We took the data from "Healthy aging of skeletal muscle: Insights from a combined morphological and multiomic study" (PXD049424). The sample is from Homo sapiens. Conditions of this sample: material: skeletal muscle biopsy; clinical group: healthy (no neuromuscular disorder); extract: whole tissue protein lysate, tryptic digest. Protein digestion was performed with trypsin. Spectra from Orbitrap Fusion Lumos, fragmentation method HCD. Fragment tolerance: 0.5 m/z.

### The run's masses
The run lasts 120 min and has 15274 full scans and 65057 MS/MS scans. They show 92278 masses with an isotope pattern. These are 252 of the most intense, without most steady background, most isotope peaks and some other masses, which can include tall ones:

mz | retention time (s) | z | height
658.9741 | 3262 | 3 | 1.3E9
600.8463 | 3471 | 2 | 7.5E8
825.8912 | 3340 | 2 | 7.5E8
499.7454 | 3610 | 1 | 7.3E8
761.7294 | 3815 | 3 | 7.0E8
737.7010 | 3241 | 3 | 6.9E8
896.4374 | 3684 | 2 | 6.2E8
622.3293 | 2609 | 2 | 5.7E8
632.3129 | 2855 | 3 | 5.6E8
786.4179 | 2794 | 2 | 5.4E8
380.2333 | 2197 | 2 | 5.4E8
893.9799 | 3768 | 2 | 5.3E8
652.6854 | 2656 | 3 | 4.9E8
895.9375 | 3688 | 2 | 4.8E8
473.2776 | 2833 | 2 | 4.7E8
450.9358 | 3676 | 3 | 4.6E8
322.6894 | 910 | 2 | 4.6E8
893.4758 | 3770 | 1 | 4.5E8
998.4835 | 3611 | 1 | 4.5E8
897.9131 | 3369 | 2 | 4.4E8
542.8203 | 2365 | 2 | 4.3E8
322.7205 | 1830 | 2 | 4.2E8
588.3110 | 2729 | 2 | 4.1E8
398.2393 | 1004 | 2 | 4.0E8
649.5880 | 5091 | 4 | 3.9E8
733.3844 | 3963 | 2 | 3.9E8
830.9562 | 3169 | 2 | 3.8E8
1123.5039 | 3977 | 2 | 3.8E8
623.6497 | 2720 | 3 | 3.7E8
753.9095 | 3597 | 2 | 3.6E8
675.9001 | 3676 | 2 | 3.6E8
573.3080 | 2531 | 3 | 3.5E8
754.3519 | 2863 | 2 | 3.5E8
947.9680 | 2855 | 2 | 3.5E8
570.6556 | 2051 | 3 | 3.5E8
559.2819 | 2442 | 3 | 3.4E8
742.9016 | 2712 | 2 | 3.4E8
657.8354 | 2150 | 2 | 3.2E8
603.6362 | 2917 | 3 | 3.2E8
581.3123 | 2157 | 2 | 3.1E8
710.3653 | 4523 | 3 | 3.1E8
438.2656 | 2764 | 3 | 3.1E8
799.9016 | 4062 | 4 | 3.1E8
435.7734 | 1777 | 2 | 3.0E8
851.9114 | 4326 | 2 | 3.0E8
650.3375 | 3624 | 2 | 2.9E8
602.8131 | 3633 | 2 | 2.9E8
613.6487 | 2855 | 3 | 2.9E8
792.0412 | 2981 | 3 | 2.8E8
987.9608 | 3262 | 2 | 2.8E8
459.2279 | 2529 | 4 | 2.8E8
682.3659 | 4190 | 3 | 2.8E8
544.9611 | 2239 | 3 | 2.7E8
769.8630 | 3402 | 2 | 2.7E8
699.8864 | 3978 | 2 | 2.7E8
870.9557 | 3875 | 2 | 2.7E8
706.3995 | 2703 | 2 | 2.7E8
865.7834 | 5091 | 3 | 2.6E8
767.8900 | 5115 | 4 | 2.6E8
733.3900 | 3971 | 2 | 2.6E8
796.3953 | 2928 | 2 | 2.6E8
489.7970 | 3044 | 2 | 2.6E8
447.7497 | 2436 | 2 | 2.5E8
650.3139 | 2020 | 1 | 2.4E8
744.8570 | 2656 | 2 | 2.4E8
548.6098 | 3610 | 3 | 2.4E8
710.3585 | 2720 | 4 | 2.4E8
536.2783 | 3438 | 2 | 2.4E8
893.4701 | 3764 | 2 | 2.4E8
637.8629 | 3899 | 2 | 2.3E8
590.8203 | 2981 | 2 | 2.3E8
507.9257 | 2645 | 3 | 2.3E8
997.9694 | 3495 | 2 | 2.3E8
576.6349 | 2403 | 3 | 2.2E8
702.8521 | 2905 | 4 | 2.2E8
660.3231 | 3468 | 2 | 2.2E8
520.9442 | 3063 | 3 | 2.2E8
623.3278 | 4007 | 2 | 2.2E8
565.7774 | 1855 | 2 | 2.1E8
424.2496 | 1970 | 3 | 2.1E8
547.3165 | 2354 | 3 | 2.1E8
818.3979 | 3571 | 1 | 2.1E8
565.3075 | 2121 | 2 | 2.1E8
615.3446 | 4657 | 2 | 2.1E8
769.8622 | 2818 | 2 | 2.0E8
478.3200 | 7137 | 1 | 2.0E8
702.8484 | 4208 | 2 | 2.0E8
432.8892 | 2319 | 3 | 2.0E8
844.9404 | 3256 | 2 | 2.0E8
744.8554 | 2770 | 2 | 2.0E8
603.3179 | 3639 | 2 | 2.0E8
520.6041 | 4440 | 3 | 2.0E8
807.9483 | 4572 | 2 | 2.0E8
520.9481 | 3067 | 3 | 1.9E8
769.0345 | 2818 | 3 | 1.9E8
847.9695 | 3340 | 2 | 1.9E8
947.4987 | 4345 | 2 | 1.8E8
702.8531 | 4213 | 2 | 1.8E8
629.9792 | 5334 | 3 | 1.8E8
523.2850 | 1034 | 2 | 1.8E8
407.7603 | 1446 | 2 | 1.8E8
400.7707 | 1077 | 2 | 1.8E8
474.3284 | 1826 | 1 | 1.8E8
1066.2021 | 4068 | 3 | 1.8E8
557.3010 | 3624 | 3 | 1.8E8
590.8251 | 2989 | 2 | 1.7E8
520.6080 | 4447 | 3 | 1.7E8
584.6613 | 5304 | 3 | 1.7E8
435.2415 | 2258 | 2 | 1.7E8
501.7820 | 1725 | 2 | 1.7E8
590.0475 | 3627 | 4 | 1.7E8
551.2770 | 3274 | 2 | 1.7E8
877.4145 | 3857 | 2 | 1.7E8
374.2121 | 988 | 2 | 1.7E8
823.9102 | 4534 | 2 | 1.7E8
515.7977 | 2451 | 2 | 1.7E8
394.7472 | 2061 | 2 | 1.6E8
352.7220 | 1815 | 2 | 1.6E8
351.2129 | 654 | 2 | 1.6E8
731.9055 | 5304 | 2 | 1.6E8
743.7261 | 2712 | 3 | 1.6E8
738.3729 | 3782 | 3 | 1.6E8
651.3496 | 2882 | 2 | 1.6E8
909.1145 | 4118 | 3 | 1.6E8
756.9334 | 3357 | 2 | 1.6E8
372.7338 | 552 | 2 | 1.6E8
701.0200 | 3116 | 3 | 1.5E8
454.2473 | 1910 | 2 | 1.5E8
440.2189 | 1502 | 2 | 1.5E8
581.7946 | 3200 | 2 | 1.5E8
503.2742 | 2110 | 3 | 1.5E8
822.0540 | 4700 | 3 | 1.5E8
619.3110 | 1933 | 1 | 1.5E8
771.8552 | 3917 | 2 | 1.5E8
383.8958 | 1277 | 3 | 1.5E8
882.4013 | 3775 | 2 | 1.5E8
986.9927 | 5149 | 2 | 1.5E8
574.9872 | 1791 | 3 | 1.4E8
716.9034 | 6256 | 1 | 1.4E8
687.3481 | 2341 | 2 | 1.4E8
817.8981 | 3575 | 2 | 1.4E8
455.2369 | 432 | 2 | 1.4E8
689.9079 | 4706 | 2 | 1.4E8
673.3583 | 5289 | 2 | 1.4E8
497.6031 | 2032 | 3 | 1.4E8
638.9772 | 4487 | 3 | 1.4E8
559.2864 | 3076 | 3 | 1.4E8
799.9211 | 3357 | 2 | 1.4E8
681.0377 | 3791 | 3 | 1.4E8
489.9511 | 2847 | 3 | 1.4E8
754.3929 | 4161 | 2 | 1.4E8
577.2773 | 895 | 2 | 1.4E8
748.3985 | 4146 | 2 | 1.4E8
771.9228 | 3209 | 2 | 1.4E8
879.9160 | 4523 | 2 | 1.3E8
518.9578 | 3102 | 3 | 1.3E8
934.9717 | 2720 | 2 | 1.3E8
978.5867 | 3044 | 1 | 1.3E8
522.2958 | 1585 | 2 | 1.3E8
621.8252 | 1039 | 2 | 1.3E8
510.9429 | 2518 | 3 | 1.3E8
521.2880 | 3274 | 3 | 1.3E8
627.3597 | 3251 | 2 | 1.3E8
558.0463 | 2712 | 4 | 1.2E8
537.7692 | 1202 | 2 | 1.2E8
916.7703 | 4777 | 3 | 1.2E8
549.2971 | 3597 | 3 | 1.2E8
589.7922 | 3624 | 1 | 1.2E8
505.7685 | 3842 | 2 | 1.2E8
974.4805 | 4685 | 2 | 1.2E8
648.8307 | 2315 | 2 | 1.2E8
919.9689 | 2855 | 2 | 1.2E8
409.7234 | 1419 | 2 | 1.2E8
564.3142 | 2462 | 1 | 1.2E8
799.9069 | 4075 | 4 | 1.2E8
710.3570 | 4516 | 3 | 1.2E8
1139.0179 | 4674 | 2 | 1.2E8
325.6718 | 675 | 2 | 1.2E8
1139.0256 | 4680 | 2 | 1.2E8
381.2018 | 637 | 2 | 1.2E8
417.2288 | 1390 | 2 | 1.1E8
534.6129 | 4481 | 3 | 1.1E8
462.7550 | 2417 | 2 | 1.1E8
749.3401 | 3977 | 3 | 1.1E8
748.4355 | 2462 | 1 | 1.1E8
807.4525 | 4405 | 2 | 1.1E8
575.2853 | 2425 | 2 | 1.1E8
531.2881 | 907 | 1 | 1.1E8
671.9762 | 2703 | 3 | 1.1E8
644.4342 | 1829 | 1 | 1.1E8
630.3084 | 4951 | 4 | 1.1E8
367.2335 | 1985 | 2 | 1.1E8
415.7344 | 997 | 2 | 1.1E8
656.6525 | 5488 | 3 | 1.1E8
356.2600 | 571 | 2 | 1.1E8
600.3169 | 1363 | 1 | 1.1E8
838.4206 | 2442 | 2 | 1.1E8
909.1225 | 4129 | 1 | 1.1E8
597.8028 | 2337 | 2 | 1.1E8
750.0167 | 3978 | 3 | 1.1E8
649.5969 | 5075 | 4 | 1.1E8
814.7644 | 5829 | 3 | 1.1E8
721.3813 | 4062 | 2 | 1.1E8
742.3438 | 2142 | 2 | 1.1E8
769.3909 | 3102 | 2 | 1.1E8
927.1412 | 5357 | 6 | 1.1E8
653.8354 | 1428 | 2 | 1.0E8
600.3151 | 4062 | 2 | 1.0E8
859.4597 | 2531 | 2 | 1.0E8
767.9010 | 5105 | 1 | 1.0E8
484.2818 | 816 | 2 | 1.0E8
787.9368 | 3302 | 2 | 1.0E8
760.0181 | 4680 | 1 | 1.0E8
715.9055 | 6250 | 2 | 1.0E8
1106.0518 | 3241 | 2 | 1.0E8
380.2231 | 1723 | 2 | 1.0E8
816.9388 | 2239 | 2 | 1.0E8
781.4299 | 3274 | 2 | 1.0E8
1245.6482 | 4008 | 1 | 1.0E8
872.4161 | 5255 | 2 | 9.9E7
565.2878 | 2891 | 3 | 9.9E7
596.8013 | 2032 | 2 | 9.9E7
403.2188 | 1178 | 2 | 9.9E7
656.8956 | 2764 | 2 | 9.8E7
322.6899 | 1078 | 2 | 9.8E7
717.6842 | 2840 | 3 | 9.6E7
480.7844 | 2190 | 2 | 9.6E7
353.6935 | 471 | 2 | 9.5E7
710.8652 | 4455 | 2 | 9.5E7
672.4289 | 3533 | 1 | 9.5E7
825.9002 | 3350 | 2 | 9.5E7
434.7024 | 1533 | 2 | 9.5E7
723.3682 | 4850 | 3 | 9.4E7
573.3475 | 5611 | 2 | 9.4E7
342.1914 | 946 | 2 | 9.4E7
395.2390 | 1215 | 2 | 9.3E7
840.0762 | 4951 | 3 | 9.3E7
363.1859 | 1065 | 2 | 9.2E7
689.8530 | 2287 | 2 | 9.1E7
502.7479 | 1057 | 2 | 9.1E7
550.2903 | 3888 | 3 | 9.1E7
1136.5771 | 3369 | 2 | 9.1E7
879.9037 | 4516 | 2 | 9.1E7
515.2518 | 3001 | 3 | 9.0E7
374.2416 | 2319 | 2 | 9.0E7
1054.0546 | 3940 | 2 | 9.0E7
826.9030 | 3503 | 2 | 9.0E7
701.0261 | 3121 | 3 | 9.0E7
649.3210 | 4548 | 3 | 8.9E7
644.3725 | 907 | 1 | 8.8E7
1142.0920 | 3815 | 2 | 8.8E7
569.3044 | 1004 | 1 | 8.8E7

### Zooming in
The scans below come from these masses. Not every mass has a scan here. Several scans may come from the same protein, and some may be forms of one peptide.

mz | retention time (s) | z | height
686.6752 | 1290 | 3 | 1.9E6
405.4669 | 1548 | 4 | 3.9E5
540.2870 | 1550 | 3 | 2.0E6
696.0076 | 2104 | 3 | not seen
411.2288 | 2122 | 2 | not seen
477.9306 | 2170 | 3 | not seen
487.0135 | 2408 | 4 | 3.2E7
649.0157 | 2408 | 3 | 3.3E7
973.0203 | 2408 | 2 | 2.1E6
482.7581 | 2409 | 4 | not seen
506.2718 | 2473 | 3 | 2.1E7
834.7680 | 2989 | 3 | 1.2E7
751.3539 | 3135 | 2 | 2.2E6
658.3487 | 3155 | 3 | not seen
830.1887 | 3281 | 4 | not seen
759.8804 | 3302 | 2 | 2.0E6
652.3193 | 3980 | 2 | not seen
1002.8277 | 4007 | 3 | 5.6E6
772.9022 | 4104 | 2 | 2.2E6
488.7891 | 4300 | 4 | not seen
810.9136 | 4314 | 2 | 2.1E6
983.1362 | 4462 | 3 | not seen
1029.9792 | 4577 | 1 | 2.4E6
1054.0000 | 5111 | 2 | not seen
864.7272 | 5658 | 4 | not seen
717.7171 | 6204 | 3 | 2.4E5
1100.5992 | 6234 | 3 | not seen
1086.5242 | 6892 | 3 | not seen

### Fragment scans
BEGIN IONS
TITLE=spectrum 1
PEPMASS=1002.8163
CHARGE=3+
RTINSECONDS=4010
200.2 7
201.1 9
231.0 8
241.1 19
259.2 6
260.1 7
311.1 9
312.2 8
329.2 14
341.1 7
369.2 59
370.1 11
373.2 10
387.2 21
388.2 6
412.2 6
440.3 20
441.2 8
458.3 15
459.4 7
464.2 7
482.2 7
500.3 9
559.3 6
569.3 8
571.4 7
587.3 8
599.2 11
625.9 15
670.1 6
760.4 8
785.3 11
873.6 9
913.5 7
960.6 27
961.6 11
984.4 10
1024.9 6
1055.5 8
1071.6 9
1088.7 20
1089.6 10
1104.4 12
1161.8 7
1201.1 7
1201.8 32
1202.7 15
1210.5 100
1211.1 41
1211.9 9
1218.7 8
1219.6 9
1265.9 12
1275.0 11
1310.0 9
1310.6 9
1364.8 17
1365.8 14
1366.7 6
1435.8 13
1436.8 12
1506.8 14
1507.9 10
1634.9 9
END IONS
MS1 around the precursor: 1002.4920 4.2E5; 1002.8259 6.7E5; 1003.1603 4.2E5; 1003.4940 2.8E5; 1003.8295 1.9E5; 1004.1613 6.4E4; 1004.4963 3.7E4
Best candidate: EEQAEPDGTEVADKAAYLT(+27.99)SLNSADLLK (confidence 0.70); else EEQAEPDGTEVADKAAYLQSLNSADLLK as its M+1 isotope (confidence 0.10); else EEQAEPDGTEVADKAAYLTS(+27.99)LNSADLLK (confidence 0.05)
From: Myosin-4 (MYH4, Q9Y623), if the peptide is right
Annotation (first sequence): a2 231.0 | b2-H2O 241.1 | b2 259.2 | y2 260.1 | b3-H2O 369.2 | y3 373.2 | b3 387.2 | b3 isotope 388.2 | b4-H2O 440.3 | b4 458.3 | b5-H2O 569.3 | b5 587.3 | y7 760.4 | y8 873.6 | y9 960.6 | y9 isotope 961.6 | y10-H2O 1071.6 | y10 1089.6 | y23-H2O^2+ 1201.8 | y11 1202.7 | y23^2+ 1210.5 | y24^2+ 1275.0 | y25^2+ 1310.6 | y13 1436.8

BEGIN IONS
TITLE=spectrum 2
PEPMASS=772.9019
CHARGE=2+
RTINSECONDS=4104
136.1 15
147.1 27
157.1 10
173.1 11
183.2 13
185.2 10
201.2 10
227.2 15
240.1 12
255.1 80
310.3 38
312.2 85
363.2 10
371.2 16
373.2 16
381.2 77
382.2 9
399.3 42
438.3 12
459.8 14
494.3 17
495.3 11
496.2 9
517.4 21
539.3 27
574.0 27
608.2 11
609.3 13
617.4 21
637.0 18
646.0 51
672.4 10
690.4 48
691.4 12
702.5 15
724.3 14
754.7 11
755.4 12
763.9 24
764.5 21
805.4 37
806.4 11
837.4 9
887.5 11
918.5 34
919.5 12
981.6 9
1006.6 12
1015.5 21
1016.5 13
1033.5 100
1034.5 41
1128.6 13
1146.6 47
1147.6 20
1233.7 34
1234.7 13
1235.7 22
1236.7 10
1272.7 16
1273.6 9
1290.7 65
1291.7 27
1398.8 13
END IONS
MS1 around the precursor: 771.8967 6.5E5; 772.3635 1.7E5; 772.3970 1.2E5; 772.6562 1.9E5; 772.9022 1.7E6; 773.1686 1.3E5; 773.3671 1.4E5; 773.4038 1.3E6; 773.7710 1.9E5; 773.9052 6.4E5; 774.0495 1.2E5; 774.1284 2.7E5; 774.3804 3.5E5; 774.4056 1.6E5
Best candidate: (+27.99)-LLGSIEIDHTQYK (confidence 0.90)
From: Myosin-4 (MYH4, Q9Y623)
Annotation: immonium Y 136.1 | y1 147.1 | a2 227.2 | b2 255.1 | y2 310.3 | b3 312.2 | a4 371.2 | b4-H2O 381.2 | b4-H2O isotope 382.2 | b4 399.3 | y3 438.3 | b5-H2O 494.3 | y8^2+ 517.4 | y4 539.3 | y9^2+ 574.0 | y10^2+ 617.4 | y11^2+ 646.0 | y12^2+ 702.5 | prec-H2O^2+ 763.9 | y7-NH3 887.5 | b9 1006.6 | y8-H2O 1015.5 | y8 1033.5 | y8 isotope 1034.5 | y9-H2O 1128.6 | y9 1146.6 | y9 isotope 1147.6 | y10 1233.7 | y10 isotope 1234.7 | b11 1235.7 | b11 isotope 1236.7 | y11 1290.7 | y11 isotope 1291.7 | b12 1398.8

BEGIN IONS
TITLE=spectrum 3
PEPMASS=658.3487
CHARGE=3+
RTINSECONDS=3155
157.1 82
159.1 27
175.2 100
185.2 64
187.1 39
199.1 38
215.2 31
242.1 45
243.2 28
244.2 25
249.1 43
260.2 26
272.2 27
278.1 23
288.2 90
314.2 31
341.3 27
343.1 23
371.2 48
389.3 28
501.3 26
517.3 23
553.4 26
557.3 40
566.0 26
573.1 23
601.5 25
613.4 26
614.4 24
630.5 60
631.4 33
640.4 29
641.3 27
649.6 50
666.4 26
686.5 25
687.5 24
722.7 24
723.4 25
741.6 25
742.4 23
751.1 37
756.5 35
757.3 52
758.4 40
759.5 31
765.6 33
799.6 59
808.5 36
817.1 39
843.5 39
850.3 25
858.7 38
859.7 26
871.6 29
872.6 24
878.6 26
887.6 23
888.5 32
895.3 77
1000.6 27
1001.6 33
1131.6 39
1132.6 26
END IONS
Best candidate: ALK(+27.99)DEEKMELQEIQLK (confidence 0.70); else ALKDEEK(+27.99)MELQEIQLK (confidence 0.20)
The peaks do not settle the modification site.
From: Tropomyosin alpha-3 chain (TPM3, P06753)
Annotation (first sequence): a2 157.1 | b2 185.2 | y2 260.2 | b3 341.3 | y4 or y8^2+ 501.3 | y5-NH3 613.4 | y5 630.5 | y5 isotope 631.4 | y13^2+ 817.1 | y7 871.6 | y14^2+ 895.3 | y8 1000.6 | y9 1131.6 | y9 isotope 1132.6

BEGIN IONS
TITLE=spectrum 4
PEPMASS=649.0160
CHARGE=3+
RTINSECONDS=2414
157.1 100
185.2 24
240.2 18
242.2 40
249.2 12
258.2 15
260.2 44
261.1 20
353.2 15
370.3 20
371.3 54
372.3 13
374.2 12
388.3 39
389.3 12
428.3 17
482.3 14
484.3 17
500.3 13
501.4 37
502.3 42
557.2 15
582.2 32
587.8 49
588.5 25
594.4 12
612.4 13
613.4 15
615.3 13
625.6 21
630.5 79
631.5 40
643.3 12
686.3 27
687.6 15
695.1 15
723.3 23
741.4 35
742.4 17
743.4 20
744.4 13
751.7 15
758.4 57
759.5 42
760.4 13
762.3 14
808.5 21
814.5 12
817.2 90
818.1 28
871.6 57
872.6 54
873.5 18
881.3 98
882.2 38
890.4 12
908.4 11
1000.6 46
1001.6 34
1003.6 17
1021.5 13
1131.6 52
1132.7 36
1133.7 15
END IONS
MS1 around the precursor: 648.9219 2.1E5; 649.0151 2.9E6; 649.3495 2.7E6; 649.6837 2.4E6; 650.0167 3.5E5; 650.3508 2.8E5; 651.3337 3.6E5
Best candidate: ALKDEEKMELQEIQLK (confidence 0.99)
From: Tropomyosin alpha-3 chain (TPM3, P06753)
Annotation: a2 or b3^2+ 157.1 | b2 185.2 | y2-H2O 242.2 | y2 260.2 | y3-H2O 370.3 | y3 388.3 | y3 isotope 389.3 | b4 428.3 | y4-NH3 484.3 | y4 501.4 | y14^3+ 587.8 | b10^2+ 594.4 | y5-H2O 612.4 | y5-NH3 613.4 | y15^3+ 625.6 | y5 or y10^2+ 630.5 | prec-H2O^3+ 643.3 | b6 686.3 | y11^2+ 695.1 | y6 758.4 | b7 814.5 | y13^2+ 817.2 | y7 871.6 | y14^2+ 881.3 | y8 1000.6 | y8 isotope 1001.6 | y9 1131.6 | y9 isotope 1132.7

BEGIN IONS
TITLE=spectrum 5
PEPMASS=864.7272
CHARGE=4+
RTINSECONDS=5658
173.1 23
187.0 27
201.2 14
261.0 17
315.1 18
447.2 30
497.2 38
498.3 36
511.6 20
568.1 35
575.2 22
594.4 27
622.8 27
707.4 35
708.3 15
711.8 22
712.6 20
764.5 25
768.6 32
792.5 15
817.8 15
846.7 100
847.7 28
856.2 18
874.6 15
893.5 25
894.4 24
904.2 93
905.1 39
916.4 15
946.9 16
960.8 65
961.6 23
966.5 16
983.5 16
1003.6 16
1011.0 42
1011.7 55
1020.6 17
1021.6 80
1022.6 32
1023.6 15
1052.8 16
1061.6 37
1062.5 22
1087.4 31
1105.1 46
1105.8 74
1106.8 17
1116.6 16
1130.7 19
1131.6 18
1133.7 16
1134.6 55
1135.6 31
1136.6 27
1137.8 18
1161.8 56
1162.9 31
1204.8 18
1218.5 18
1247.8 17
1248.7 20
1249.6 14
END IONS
Best candidate: HLTEILGEQLLSTTLDGVLPTQLPSPEELRR (confidence 0.99)
From: 1-phosphatidylinositol 4,5-bisphosphate phosphodiesterase delta-4 (PLCD4, Q9BRC7)
Annotation: b8^2+ 447.2 | b9^2+ 511.6 | b10^2+ 568.1 | b5 594.4 | b6 707.4 | b6 isotope 708.3 | b7 764.5 | y15^2+ 846.7 | b8 893.5 | y16^2+ 904.2 | y17^2+ 960.8 | y8-NH3 966.5 | y8 983.5 | b9-H2O 1003.6 | y18^2+ 1011.0 | b9 1021.6 | b9 isotope 1022.6 | y19-H2O^2+ 1052.8 | y19^2+ 1061.6 | y20^2+ 1105.1 | b21^2+ or b10-H2O 1116.6 | b10 1134.6 | b10 isotope 1135.6 | y21^2+ 1161.8 | y22^2+ 1218.5 | b11 1247.8

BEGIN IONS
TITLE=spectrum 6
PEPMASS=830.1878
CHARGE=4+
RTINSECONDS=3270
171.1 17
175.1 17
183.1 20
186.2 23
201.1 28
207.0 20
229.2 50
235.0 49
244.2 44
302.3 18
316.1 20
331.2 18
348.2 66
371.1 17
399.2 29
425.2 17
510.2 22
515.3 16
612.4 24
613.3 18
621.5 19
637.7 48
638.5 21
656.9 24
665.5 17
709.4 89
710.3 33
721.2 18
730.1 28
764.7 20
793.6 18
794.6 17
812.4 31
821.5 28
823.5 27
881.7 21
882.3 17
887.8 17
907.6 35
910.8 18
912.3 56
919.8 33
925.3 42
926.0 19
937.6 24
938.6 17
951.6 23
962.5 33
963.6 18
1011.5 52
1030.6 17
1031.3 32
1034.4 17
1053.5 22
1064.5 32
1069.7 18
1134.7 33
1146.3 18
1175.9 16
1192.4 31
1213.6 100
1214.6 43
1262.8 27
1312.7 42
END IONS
Best candidate: LDSTQLQQLHNQVLLEQHQLQNPPPSSPK (confidence 0.99)
From: Myopalladin (MYPN, Q86TC9)
Annotation: a2 201.1 | b2 229.2 | y2 244.2 | b3 316.1 | y3 331.2 | b4-H2O 399.2 | y5 515.3 | y6 612.4 | y12^2+ 665.5 | y7 709.4 | y7 isotope 710.3 | y20^3+ 764.7 | y8 823.5 | y23^3+ 887.8 | y24^3+ 925.3 | y9 951.6 | y27^3+ 1030.6 | y10 1064.5 | y20^2+ 1146.3

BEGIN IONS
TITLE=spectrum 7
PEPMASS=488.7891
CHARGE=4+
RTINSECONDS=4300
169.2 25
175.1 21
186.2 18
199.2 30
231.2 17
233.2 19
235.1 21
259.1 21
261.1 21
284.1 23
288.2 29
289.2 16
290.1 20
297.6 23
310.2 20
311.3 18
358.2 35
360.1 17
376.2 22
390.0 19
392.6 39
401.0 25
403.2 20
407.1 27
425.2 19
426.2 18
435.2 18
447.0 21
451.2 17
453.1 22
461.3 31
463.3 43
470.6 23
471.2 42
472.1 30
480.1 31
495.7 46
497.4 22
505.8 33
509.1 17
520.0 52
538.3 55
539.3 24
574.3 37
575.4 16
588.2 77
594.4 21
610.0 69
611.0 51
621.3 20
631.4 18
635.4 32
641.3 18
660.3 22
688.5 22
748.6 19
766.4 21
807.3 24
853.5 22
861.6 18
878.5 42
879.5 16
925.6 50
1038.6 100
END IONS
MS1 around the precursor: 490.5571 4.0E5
Best candidate: LPVLDPVSGNVLHILTHK (confidence 0.99)
From: 5'-AMP-activated protein kinase subunit gamma-3 (PRKAG3, Q9UGI9)
Annotation: y2 284.1 | b3 310.2 | y11^3+ 407.1 | b5 or y9^2+ 538.3 | y11^2+ 610.0 | b6 635.4 | y6 748.6 | y7 861.6 | b9 878.5 | b9 isotope 879.5

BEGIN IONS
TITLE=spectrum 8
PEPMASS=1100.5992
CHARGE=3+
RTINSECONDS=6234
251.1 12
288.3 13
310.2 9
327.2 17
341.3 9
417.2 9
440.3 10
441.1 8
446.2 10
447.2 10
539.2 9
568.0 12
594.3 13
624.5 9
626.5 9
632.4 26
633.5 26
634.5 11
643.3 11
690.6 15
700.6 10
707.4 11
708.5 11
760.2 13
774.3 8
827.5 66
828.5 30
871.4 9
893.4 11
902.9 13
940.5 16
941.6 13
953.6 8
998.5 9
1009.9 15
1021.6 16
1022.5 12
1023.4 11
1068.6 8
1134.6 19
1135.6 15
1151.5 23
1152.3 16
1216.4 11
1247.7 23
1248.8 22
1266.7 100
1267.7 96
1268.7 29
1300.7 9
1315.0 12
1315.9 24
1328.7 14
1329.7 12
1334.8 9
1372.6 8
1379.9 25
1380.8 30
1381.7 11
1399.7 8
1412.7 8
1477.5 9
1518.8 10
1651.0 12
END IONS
Relative to scan 5, this peptide measures about 156.10 Da lighter. Recurring here: that scan's b5, b6, b8, b8^2+, b9, b10, b10^2+ and b11. Shifted by that mass: that scan's y8 to 827.5 (y7 here).
Best candidate: HLTEILGEQLLSTTLDGVLPTQLPSPEELR (confidence 0.99)
From: 1-phosphatidylinositol 4,5-bisphosphate phosphodiesterase delta-4 (PLCD4, Q9BRC7)
Annotation: b2 251.1 | y2 288.3 | y3 417.2 | b8^2+ 447.2 | b10^2+ 568.0 | b5 594.3 | b11^2+ 624.5 | y5 643.3 | y12^2+ 690.6 | b6 707.4 | y7 827.5 | y7 isotope 828.5 | b8 893.4 | y8 940.5 | b9 1021.6 | b9 isotope 1022.5 | y9 1068.6 | b10 1134.6 | b10 isotope 1135.6 | b11 1247.7 | b11 isotope 1248.8 | y11 1266.7 | y11 isotope 1267.7 | b12 1334.8 | y12 1379.9 | b14-H2O or y14-NH3 1518.8 | y15 1651.0

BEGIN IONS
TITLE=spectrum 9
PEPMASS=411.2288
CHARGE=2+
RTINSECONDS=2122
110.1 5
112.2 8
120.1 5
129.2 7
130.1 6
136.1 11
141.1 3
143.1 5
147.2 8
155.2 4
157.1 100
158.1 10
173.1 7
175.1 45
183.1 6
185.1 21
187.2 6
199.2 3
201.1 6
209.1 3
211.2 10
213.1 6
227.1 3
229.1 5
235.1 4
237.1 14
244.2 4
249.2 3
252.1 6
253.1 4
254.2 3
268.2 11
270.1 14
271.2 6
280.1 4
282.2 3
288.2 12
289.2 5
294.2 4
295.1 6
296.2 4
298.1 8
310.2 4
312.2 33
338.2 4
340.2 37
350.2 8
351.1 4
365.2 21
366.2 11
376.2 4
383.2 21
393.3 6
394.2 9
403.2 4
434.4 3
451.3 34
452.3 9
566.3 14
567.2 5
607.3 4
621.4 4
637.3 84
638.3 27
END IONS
Best candidate: ALADYIR (confidence 0.50); else AIADYLR (confidence 0.50)
These differ only by I and L, which have the same mass.
From: Endoplasmic reticulum resident protein 44 (ERP44, Q9BS26) (or a close relative)
Annotation (first sequence): immonium Y 136.1 | a2 or y1-H2O 157.1 | y1 175.1 | b2 185.1 | y2-H2O 270.1 | y2 288.2 | y3 451.3 | y3 isotope 452.3 | y4 566.3 | y4 isotope 567.2 | y5 637.3 | y5 isotope 638.3

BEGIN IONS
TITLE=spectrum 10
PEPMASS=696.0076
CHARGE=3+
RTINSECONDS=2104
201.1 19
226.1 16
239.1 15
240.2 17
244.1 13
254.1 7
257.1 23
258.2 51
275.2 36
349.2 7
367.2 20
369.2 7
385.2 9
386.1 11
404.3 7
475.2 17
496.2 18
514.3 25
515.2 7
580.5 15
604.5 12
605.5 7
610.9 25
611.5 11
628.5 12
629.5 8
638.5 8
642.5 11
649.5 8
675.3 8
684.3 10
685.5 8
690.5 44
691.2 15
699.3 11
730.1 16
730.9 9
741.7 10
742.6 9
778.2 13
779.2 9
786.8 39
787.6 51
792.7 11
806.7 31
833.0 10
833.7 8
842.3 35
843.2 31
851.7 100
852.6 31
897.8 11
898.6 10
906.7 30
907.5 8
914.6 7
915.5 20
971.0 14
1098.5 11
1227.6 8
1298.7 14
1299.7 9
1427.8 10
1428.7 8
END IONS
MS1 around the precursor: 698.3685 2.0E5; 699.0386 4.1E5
Best candidate: (+27.99)-LDKENALDRAEQAEAEQK (confidence 0.85)
From: Tropomyosin alpha-3 chain (TPM3, P06753)
Annotation: b2-H2O 239.1 | b2 257.1 | y2 275.2 | b3-H2O 367.2 | b3 385.2 | y3 404.3 | y4 475.2 | b4-H2O 496.2 | b4 514.3 | b4 isotope 515.2 | y10^2+ 580.5 | y16^3+ 610.9 | b5 628.5 | b11^2+ 642.5 | y6 675.3 | prec-H2O^3+ 690.5 | b6 699.3 | y13^2+ 730.1 | y14^2+ 786.8 | b14^2+ 806.7 | b15-H2O^2+ 833.0 | b15^2+ 842.3 | y15^2+ 851.7 | b16^2+ or y16-H2O^2+ 906.7 | y8-H2O 914.6 | y16^2+ 915.5

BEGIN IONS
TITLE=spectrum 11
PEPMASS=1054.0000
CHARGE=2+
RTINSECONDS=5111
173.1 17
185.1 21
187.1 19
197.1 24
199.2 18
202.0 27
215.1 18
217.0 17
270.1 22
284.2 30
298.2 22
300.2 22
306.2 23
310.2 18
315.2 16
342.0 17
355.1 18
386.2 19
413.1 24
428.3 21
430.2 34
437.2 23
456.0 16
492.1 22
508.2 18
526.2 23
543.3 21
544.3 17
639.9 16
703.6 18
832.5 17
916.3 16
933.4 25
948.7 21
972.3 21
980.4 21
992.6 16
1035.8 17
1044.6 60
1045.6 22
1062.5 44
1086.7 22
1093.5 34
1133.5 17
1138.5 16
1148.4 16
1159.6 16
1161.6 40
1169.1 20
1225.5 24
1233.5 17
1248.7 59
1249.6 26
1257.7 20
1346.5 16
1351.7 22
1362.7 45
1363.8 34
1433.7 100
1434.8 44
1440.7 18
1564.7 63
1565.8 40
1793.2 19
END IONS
Best candidate: SNLDLMANSVEEAQIWMR (confidence 0.99)
From: 1-phosphatidylinositol 4,5-bisphosphate phosphodiesterase delta-4 (PLCD4, Q9BRC7)
Annotation: b2-NH3 185.1 | b2 202.0 | b3-NH3 298.2 | y2 306.2 | b3 315.2 | b4-NH3 413.1 | b4 430.2 | y3 492.1 | b5-NH3 526.2 | b5 543.3 | y7 933.4 | y8 1062.5 | y9 1161.6 | y10 1248.7 | y10 isotope 1249.6 | y11 1362.7 | y11 isotope 1363.8 | y12 1433.7 | y12 isotope 1434.8 | y13 1564.7 | y13 isotope 1565.8

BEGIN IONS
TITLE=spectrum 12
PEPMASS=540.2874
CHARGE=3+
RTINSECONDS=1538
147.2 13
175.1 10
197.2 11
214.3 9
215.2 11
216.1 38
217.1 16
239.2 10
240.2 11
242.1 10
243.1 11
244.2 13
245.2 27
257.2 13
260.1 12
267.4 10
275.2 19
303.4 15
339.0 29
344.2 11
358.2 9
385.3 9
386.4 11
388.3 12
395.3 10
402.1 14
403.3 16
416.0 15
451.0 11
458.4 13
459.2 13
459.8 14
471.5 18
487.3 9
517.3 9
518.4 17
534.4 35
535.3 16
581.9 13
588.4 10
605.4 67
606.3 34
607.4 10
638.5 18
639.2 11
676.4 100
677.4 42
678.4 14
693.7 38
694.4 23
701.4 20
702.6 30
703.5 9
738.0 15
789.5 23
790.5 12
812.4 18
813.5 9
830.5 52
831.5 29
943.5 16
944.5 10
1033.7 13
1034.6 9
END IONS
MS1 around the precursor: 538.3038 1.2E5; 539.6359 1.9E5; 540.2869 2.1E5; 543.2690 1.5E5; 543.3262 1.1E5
Best candidate: SKQLEDELAAMQKK (confidence 0.99)
From: Tropomyosin alpha-3 chain (TPM3, P06753)
Annotation: y1 147.2 | b2 216.1 | y2 275.2 | y5^2+ 303.4 | b3 344.2 | y3-H2O 385.3 | y7^2+ 395.3 | y3 403.3 | b7^2+ 416.0 | y8^2+ 459.8 | y9^2+ or y4-NH3 517.3 | y4 534.4 | y4 isotope 535.3 | y10^2+ 581.9 | y5-NH3 588.4 | y5 605.4 | y5 isotope 606.3 | y11^2+ 638.5 | y6 676.4 | y6 isotope 677.4 | b6 701.4 | y12^2+ 702.6 | y7 789.5 | y7 isotope 790.5 | b7-H2O 812.4 | b7-H2O isotope 813.5 | b7 830.5 | b7 isotope 831.5 | b8 943.5 | b8 isotope 944.5 | y9 1033.7 | y9 isotope 1034.6

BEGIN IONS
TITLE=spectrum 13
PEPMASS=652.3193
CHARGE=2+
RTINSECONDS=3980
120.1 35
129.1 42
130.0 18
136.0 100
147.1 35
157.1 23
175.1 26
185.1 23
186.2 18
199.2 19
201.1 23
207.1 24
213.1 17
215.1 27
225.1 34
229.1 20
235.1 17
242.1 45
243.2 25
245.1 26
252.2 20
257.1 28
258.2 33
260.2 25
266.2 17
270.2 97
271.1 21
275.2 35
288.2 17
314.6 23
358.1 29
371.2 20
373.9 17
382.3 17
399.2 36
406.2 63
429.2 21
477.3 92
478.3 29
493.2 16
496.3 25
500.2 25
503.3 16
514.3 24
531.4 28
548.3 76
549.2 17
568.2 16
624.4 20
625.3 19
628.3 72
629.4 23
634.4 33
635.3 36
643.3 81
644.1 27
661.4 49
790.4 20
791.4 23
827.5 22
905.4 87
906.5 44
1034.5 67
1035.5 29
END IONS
Best candidate: (+27.99)-QLEDELAAMQK (confidence 0.90)
From: Tropomyosin alpha-3 chain (TPM3, P06753)
Annotation: a1 129.1 | y1 147.1 | b1 157.1 | a2 242.1 | b2-H2O 252.2 | y2-H2O 257.1 | y2-NH3 258.2 | b2 270.2 | y2 275.2 | a3 371.2 | b3 399.2 | y3 406.2 | y4 477.3 | y4 isotope 478.3 | b4-H2O 496.3 | b4 514.3 | y5 548.3 | y5 isotope 549.2 | y6 661.4 | y7 790.4 | b7 827.5 | y8 905.4 | y8 isotope 906.5 | y9 1034.5 | y9 isotope 1035.5

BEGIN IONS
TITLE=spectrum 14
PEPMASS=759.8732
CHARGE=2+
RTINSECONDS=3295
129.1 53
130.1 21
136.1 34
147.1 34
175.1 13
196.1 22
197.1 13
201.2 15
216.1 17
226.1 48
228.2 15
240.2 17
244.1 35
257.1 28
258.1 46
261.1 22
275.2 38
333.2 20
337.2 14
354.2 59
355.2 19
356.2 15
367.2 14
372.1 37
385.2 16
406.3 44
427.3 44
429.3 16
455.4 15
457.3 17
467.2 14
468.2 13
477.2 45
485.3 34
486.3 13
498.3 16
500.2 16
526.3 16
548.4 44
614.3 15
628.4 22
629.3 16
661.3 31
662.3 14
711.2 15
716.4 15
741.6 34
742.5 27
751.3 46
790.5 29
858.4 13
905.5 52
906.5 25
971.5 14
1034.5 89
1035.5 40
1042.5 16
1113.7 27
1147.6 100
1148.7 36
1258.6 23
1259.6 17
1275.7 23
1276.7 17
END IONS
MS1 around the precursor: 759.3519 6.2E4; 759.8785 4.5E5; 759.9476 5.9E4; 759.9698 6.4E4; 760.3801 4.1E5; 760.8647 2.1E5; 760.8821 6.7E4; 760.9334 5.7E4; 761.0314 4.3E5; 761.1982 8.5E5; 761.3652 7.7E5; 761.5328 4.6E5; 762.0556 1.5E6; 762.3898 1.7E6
Relative to scan 13, the neutral mass is about 215.11 Da heavier. The peaks in common include that scan's y2, y3, y4, y5, y6, y7, y8 and y9. Moved by the same mass: scan 13's b1 to 372.1 (b3 here), b2 to 485.3 (b4 here), b3 to 614.3 (b5 here), b7 to 1042.5 (b9 here).
Best candidate: (+27.99)-SKQLEDELAAMQK (confidence 0.85)
From: Tropomyosin alpha-3 chain (TPM3, P06753)
Annotation: y1-H2O 129.1 | y1 147.1 | a2 216.1 | b2-H2O 226.1 | b2 244.1 | y2-H2O 257.1 | y2 275.2 | b3-H2O 354.2 | b3 372.1 | y3 406.3 | a4 457.3 | y4 477.2 | b4 485.3 | b4 isotope 486.3 | y5 548.4 | b5 614.3 | y6 661.3 | y6 isotope 662.3 | prec-H2O^2+ 751.3 | y7 790.5 | b7 858.4 | y8 905.5 | y8 isotope 906.5 | b8 971.5 | y9 1034.5 | y9 isotope 1035.5 | b9 1042.5 | b10 1113.7 | y10 1147.6 | y10 isotope 1148.7 | y11-NH3 1258.6 | y11-NH3 isotope 1259.6 | y11 1275.7 | y11 isotope 1276.7

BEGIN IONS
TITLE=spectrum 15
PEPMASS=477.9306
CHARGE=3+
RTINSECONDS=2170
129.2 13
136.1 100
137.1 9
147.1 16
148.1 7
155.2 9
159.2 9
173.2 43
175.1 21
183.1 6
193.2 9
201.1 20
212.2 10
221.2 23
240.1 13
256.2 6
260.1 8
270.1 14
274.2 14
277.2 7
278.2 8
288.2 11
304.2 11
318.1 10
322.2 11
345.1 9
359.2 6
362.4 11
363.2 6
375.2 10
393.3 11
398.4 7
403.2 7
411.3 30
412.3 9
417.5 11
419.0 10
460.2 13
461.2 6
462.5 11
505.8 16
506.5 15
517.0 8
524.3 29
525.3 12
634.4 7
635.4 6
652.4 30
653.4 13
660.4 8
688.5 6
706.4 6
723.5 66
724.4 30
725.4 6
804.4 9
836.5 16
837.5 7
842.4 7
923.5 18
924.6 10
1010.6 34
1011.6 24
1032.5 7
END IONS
Best candidate: unknown

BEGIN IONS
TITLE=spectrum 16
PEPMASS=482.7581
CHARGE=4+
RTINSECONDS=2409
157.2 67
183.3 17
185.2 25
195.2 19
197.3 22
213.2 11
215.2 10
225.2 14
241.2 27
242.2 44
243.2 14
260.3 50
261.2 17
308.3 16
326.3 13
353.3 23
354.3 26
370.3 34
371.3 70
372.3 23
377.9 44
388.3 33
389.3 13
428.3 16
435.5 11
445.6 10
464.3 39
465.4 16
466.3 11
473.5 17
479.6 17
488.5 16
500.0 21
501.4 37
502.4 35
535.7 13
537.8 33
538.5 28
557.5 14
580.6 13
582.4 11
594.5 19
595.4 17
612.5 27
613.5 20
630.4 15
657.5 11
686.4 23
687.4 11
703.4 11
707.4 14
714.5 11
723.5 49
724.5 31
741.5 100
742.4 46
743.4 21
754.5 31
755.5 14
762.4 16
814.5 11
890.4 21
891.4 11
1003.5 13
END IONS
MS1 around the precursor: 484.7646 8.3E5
Best candidate: no reliable match

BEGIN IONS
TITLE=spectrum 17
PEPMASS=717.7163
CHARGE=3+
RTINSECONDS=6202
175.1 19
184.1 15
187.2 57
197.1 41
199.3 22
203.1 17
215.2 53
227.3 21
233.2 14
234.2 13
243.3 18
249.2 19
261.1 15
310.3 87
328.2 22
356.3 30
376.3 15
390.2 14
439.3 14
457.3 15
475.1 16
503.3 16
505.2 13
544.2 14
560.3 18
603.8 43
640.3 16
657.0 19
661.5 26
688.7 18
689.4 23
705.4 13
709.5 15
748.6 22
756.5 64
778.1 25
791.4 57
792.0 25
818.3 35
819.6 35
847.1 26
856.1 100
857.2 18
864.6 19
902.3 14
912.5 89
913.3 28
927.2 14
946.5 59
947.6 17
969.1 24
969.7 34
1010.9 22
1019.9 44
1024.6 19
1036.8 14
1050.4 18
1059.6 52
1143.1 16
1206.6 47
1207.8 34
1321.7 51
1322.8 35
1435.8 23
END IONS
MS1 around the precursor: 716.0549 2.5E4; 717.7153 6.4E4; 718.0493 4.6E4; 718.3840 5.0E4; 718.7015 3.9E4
Best candidate: LTLLEFLDFLQEEQKER (confidence 0.99)
From: 1-phosphatidylinositol 4,5-bisphosphate phosphodiesterase delta-4 (PLCD4, Q9BRC7)
Annotation: y1 175.1 | a2 187.2 | b2-H2O 197.1 | b2 215.2 | b3-H2O 310.3 | b3 328.2 | y4 560.3 | y9^2+ 603.8 | y10^2+ 661.5 | y5 689.4 | y12^2+ 791.4 | y6 818.3 | y13-H2O^2+ 847.1 | y13^2+ 856.1 | y14^2+ 912.5 | y7 946.5 | y7 isotope 947.6 | y15^2+ 969.1 | y16^2+ 1019.9 | y8 1059.6 | y9 1206.6 | y9 isotope 1207.8 | y10 1321.7 | y10 isotope 1322.8

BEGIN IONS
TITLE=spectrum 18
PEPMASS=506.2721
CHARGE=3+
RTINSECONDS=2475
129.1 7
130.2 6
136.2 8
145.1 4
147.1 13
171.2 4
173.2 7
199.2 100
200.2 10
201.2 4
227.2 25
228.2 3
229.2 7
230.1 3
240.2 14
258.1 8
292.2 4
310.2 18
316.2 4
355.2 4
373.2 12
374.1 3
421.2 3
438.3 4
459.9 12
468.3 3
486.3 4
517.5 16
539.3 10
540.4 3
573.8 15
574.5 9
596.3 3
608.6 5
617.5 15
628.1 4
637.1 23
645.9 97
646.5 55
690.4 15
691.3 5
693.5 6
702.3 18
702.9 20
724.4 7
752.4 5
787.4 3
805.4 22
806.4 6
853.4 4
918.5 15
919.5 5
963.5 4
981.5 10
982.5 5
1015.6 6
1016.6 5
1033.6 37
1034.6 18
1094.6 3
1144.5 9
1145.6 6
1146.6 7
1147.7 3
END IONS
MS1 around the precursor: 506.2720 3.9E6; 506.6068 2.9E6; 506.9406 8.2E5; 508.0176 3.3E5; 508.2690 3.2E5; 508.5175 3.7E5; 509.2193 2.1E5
Compared with scan 2, this peptide measures about 27.99 Da lighter. The peaks in common include that scan's y4, y8, y8^2+, y9, y9^2+, y10^2+, y11^2+ and y12^2+. Moved by the same mass: scan 2's b2 to 227.2.
Best candidate: LLGSIEIDHTQYK (confidence 0.99)
From: Myosin-4 (MYH4, Q9Y623)
Annotation: y1-H2O 129.1 | immonium Y 136.2 | y1 147.1 | a2 199.2 | b2 227.2 | y2-H2O 292.2 | y2 310.2 | y3 438.3 | y8^2+ 517.5 | y4 539.3 | y9^2+ 573.8 | y10^2+ 617.5 | y11-H2O^2+ 637.1 | y11^2+ 645.9 | y12^2+ 702.3 | y8-H2O 1015.6 | y8-H2O isotope 1016.6 | y8 1033.6 | y8 isotope 1034.6 | y9 1146.6 | y9 isotope 1147.7

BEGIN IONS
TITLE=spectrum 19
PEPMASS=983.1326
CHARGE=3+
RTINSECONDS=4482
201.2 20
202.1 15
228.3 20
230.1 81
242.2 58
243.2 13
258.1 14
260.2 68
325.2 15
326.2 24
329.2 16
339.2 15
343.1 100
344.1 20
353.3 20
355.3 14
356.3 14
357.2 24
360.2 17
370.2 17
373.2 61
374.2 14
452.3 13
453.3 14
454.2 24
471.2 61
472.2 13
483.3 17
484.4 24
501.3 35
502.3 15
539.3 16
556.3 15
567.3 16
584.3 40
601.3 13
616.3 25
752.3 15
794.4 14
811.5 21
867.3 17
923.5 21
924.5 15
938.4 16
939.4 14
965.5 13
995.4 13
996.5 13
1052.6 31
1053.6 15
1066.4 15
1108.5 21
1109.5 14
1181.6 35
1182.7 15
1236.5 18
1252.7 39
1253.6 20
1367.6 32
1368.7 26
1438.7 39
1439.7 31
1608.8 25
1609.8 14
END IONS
Best candidate: NDLQLQVQAEADALADAEERC(+47.98)DQLIK (confidence 0.85)
From: Myosin-4 (MYH4, Q9Y623)
Annotation: b2 230.1 | y2-H2O 242.2 | y2 260.2 | b3-H2O 325.2 | b3-NH3 326.2 | b3 343.1 | y3-H2O 355.3 | y3 373.2 | y3 isotope 374.2 | b4-H2O or y7-H2O^2+ 453.3 | b4-NH3 454.2 | b4 471.2 | b4 isotope 472.2 | y4-H2O 483.3 | y4-NH3 484.4 | y4 501.3 | y4 isotope 502.3 | a5 556.3 | b5-NH3 567.3 | b5 584.3 | y5 616.3 | b7-NH3 794.4 | b7 811.5 | y7 923.5 | y7 isotope 924.5 | y8 1052.6 | y8 isotope 1053.6 | y9 1181.6 | y10 1252.7 | y10 isotope 1253.6 | y11 1367.6 | y11 isotope 1368.7 | y12 1438.7 | y12 isotope 1439.7

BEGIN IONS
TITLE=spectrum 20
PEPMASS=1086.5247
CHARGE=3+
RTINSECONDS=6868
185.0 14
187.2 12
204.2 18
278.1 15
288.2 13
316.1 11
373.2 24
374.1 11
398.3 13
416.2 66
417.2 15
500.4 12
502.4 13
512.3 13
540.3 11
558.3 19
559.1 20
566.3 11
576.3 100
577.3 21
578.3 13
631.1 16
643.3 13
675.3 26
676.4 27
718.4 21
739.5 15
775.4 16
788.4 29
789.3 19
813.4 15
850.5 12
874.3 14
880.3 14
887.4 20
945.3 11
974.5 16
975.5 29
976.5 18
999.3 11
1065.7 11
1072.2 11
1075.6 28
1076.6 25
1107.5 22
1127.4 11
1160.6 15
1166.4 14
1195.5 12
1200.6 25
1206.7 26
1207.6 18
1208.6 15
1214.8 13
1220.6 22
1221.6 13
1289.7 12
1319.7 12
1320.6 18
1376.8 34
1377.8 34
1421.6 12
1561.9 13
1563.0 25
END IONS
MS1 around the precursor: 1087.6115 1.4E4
Best candidate: NYDGDVQSDILAQGFGSLGLMTSVLVC(+57.02)PDGK as its M+1 isotope (confidence 0.85)
From: Isocitrate dehydrogenase [NADP], mitochondrial (IDH2, P48735)
Annotation: y2-NH3 187.2 | y2 204.2 | b2 278.1 | y4 416.2 | y4 isotope 417.2 | y5-H2O 558.3 | y5 576.3 | y5 isotope 577.3 | y6 675.3 | y7 788.4 | y7 isotope 789.3 | y8 887.4 | y9 974.5 | y10 1075.6 | b10 1107.5 | y11 1206.7 | y11 isotope 1207.6 | b11 1220.6 | b11 isotope 1221.6 | y12 1319.7 | y13 1376.8 | y13 isotope 1377.8

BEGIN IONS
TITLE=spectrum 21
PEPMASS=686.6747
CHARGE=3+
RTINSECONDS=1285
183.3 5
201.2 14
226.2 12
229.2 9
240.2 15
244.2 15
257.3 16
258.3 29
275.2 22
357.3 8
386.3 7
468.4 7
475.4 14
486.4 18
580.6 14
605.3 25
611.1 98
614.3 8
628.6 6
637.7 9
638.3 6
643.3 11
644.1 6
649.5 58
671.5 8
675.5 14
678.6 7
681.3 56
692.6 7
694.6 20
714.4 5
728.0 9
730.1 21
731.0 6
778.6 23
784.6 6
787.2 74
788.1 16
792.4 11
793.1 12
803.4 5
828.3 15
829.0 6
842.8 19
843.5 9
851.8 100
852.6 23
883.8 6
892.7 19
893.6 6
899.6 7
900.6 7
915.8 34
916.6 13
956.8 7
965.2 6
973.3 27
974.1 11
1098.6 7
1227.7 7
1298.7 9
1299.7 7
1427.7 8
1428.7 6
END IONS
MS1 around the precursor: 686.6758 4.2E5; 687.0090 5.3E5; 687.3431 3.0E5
Compared with scan 10, this peptide measures about 28.00 Da lighter. Shared peaks include scan 10's y4, y6, y10^2+, y13^2+, y14^2+, y15^2+, y16^2+ and y16^3+. Moved by the same mass, divided by the ion's charge: scan 10's b2 to 229.2, b3 to 357.3, b4 to 486.4, b6 to 671.5, b11^2+ to 628.6.
Best candidate: LDKENALDRAEQAEAEQK (confidence 0.99)
From: Tropomyosin alpha-3 chain (TPM3, P06753)
Annotation: a2 201.2 | b2 229.2 | y2-H2O 257.3 | y2-NH3 258.3 | y2 275.2 | b3 357.3 | y3-H2O 386.3 | b4-H2O 468.4 | y4 475.4 | b4 486.4 | y10^2+ 580.6 | y16^3+ 611.1 | b11^2+ 628.6 | a6 or y17-H2O^3+ 643.3 | y17^3+ 649.5 | b6 671.5 | y6 675.5 | b12^2+ 692.6 | y12^2+ 694.6 | b13^2+ 728.0 | y13^2+ 730.1 | b7 784.6 | y14^2+ 787.2 | b14^2+ 792.4 | y7 803.4 | b15^2+ 828.3 | y15^2+ 851.8 | b16-H2O^2+ 883.8 | b16^2+ 892.7 | b8 899.6 | y16^2+ 915.8 | b17^2+ 956.8 | y17^2+ 973.3

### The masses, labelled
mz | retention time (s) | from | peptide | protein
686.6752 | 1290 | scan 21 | LDKENALDRAEQAEAEQK | TPM3
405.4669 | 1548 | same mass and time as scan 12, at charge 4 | SKQLEDELAAMQKK | TPM3
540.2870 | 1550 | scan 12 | SKQLEDELAAMQKK | TPM3
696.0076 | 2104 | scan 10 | (+27.99)-LDKENALDRAEQAEAEQK | TPM3
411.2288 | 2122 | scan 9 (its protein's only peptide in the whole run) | ALADYIR (I or L uncertain) | ERP44 (or a close relative) (rests on one peptide)
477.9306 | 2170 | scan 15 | unassigned | -
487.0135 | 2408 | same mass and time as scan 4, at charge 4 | ALKDEEKMELQEIQLK | TPM3
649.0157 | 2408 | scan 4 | ALKDEEKMELQEIQLK | TPM3
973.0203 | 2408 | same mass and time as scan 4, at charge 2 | ALKDEEKMELQEIQLK | TPM3
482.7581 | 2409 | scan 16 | unassigned | -
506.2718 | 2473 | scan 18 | LLGSIEIDHTQYK | MYH4
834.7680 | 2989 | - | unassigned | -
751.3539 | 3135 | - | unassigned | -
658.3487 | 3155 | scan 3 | ALK(+27.99)DEEKMELQEIQLK (site uncertain) | TPM3
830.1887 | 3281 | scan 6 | LDSTQLQQLHNQVLLEQHQLQNPPPSSPK | MYPN
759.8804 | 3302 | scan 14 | (+27.99)-SKQLEDELAAMQK | TPM3
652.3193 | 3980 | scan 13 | (+27.99)-QLEDELAAMQK | TPM3
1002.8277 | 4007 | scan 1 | EEQAEPDGTEVADKAAYLT(+27.99)SLNSADLLK (uncertain) | MYH4, if the peptide is right
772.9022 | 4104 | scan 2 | (+27.99)-LLGSIEIDHTQYK | MYH4
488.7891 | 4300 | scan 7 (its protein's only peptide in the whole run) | LPVLDPVSGNVLHILTHK | PRKAG3 (rests on one peptide)
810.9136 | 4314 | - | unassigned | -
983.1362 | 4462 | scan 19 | NDLQLQVQAEADALADAEERC(+47.98)DQLIK | MYH4
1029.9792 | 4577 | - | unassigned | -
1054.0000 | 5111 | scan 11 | SNLDLMANSVEEAQIWMR | PLCD4
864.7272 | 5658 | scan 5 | HLTEILGEQLLSTTLDGVLPTQLPSPEELRR | PLCD4
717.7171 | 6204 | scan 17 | LTLLEFLDFLQEEQKER | PLCD4
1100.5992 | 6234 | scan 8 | HLTEILGEQLLSTTLDGVLPTQLPSPEELR | PLCD4
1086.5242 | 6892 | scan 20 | NYDGDVQSDILAQGFGSLGLMTSVLVC(+57.02)PDGK as its M+1 isotope | IDH2

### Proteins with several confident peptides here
- Scans 2, 18 and 19: 2 peptides of Myosin-4 (MYH4, Q9Y623). These scans cover residues 749-761 and 889-914 of its 1939 residues. Scan 1 may belong here too.
- Scans 3, 4, 10, 12, 13, 14 and 21: 5 peptides of Tropomyosin alpha-3 chain (TPM3, P06753). These scans cover residues 14-31, 37-50 and 135-150 of its 285 residues.
- Scans 5, 8, 11 and 17: 4 peptides of 1-phosphatidylinositol 4,5-bisphosphate phosphodiesterase delta-4 (PLCD4, Q9BRC7). These scans cover residues 100-117, 222-238 and 398-428 of its 762 residues.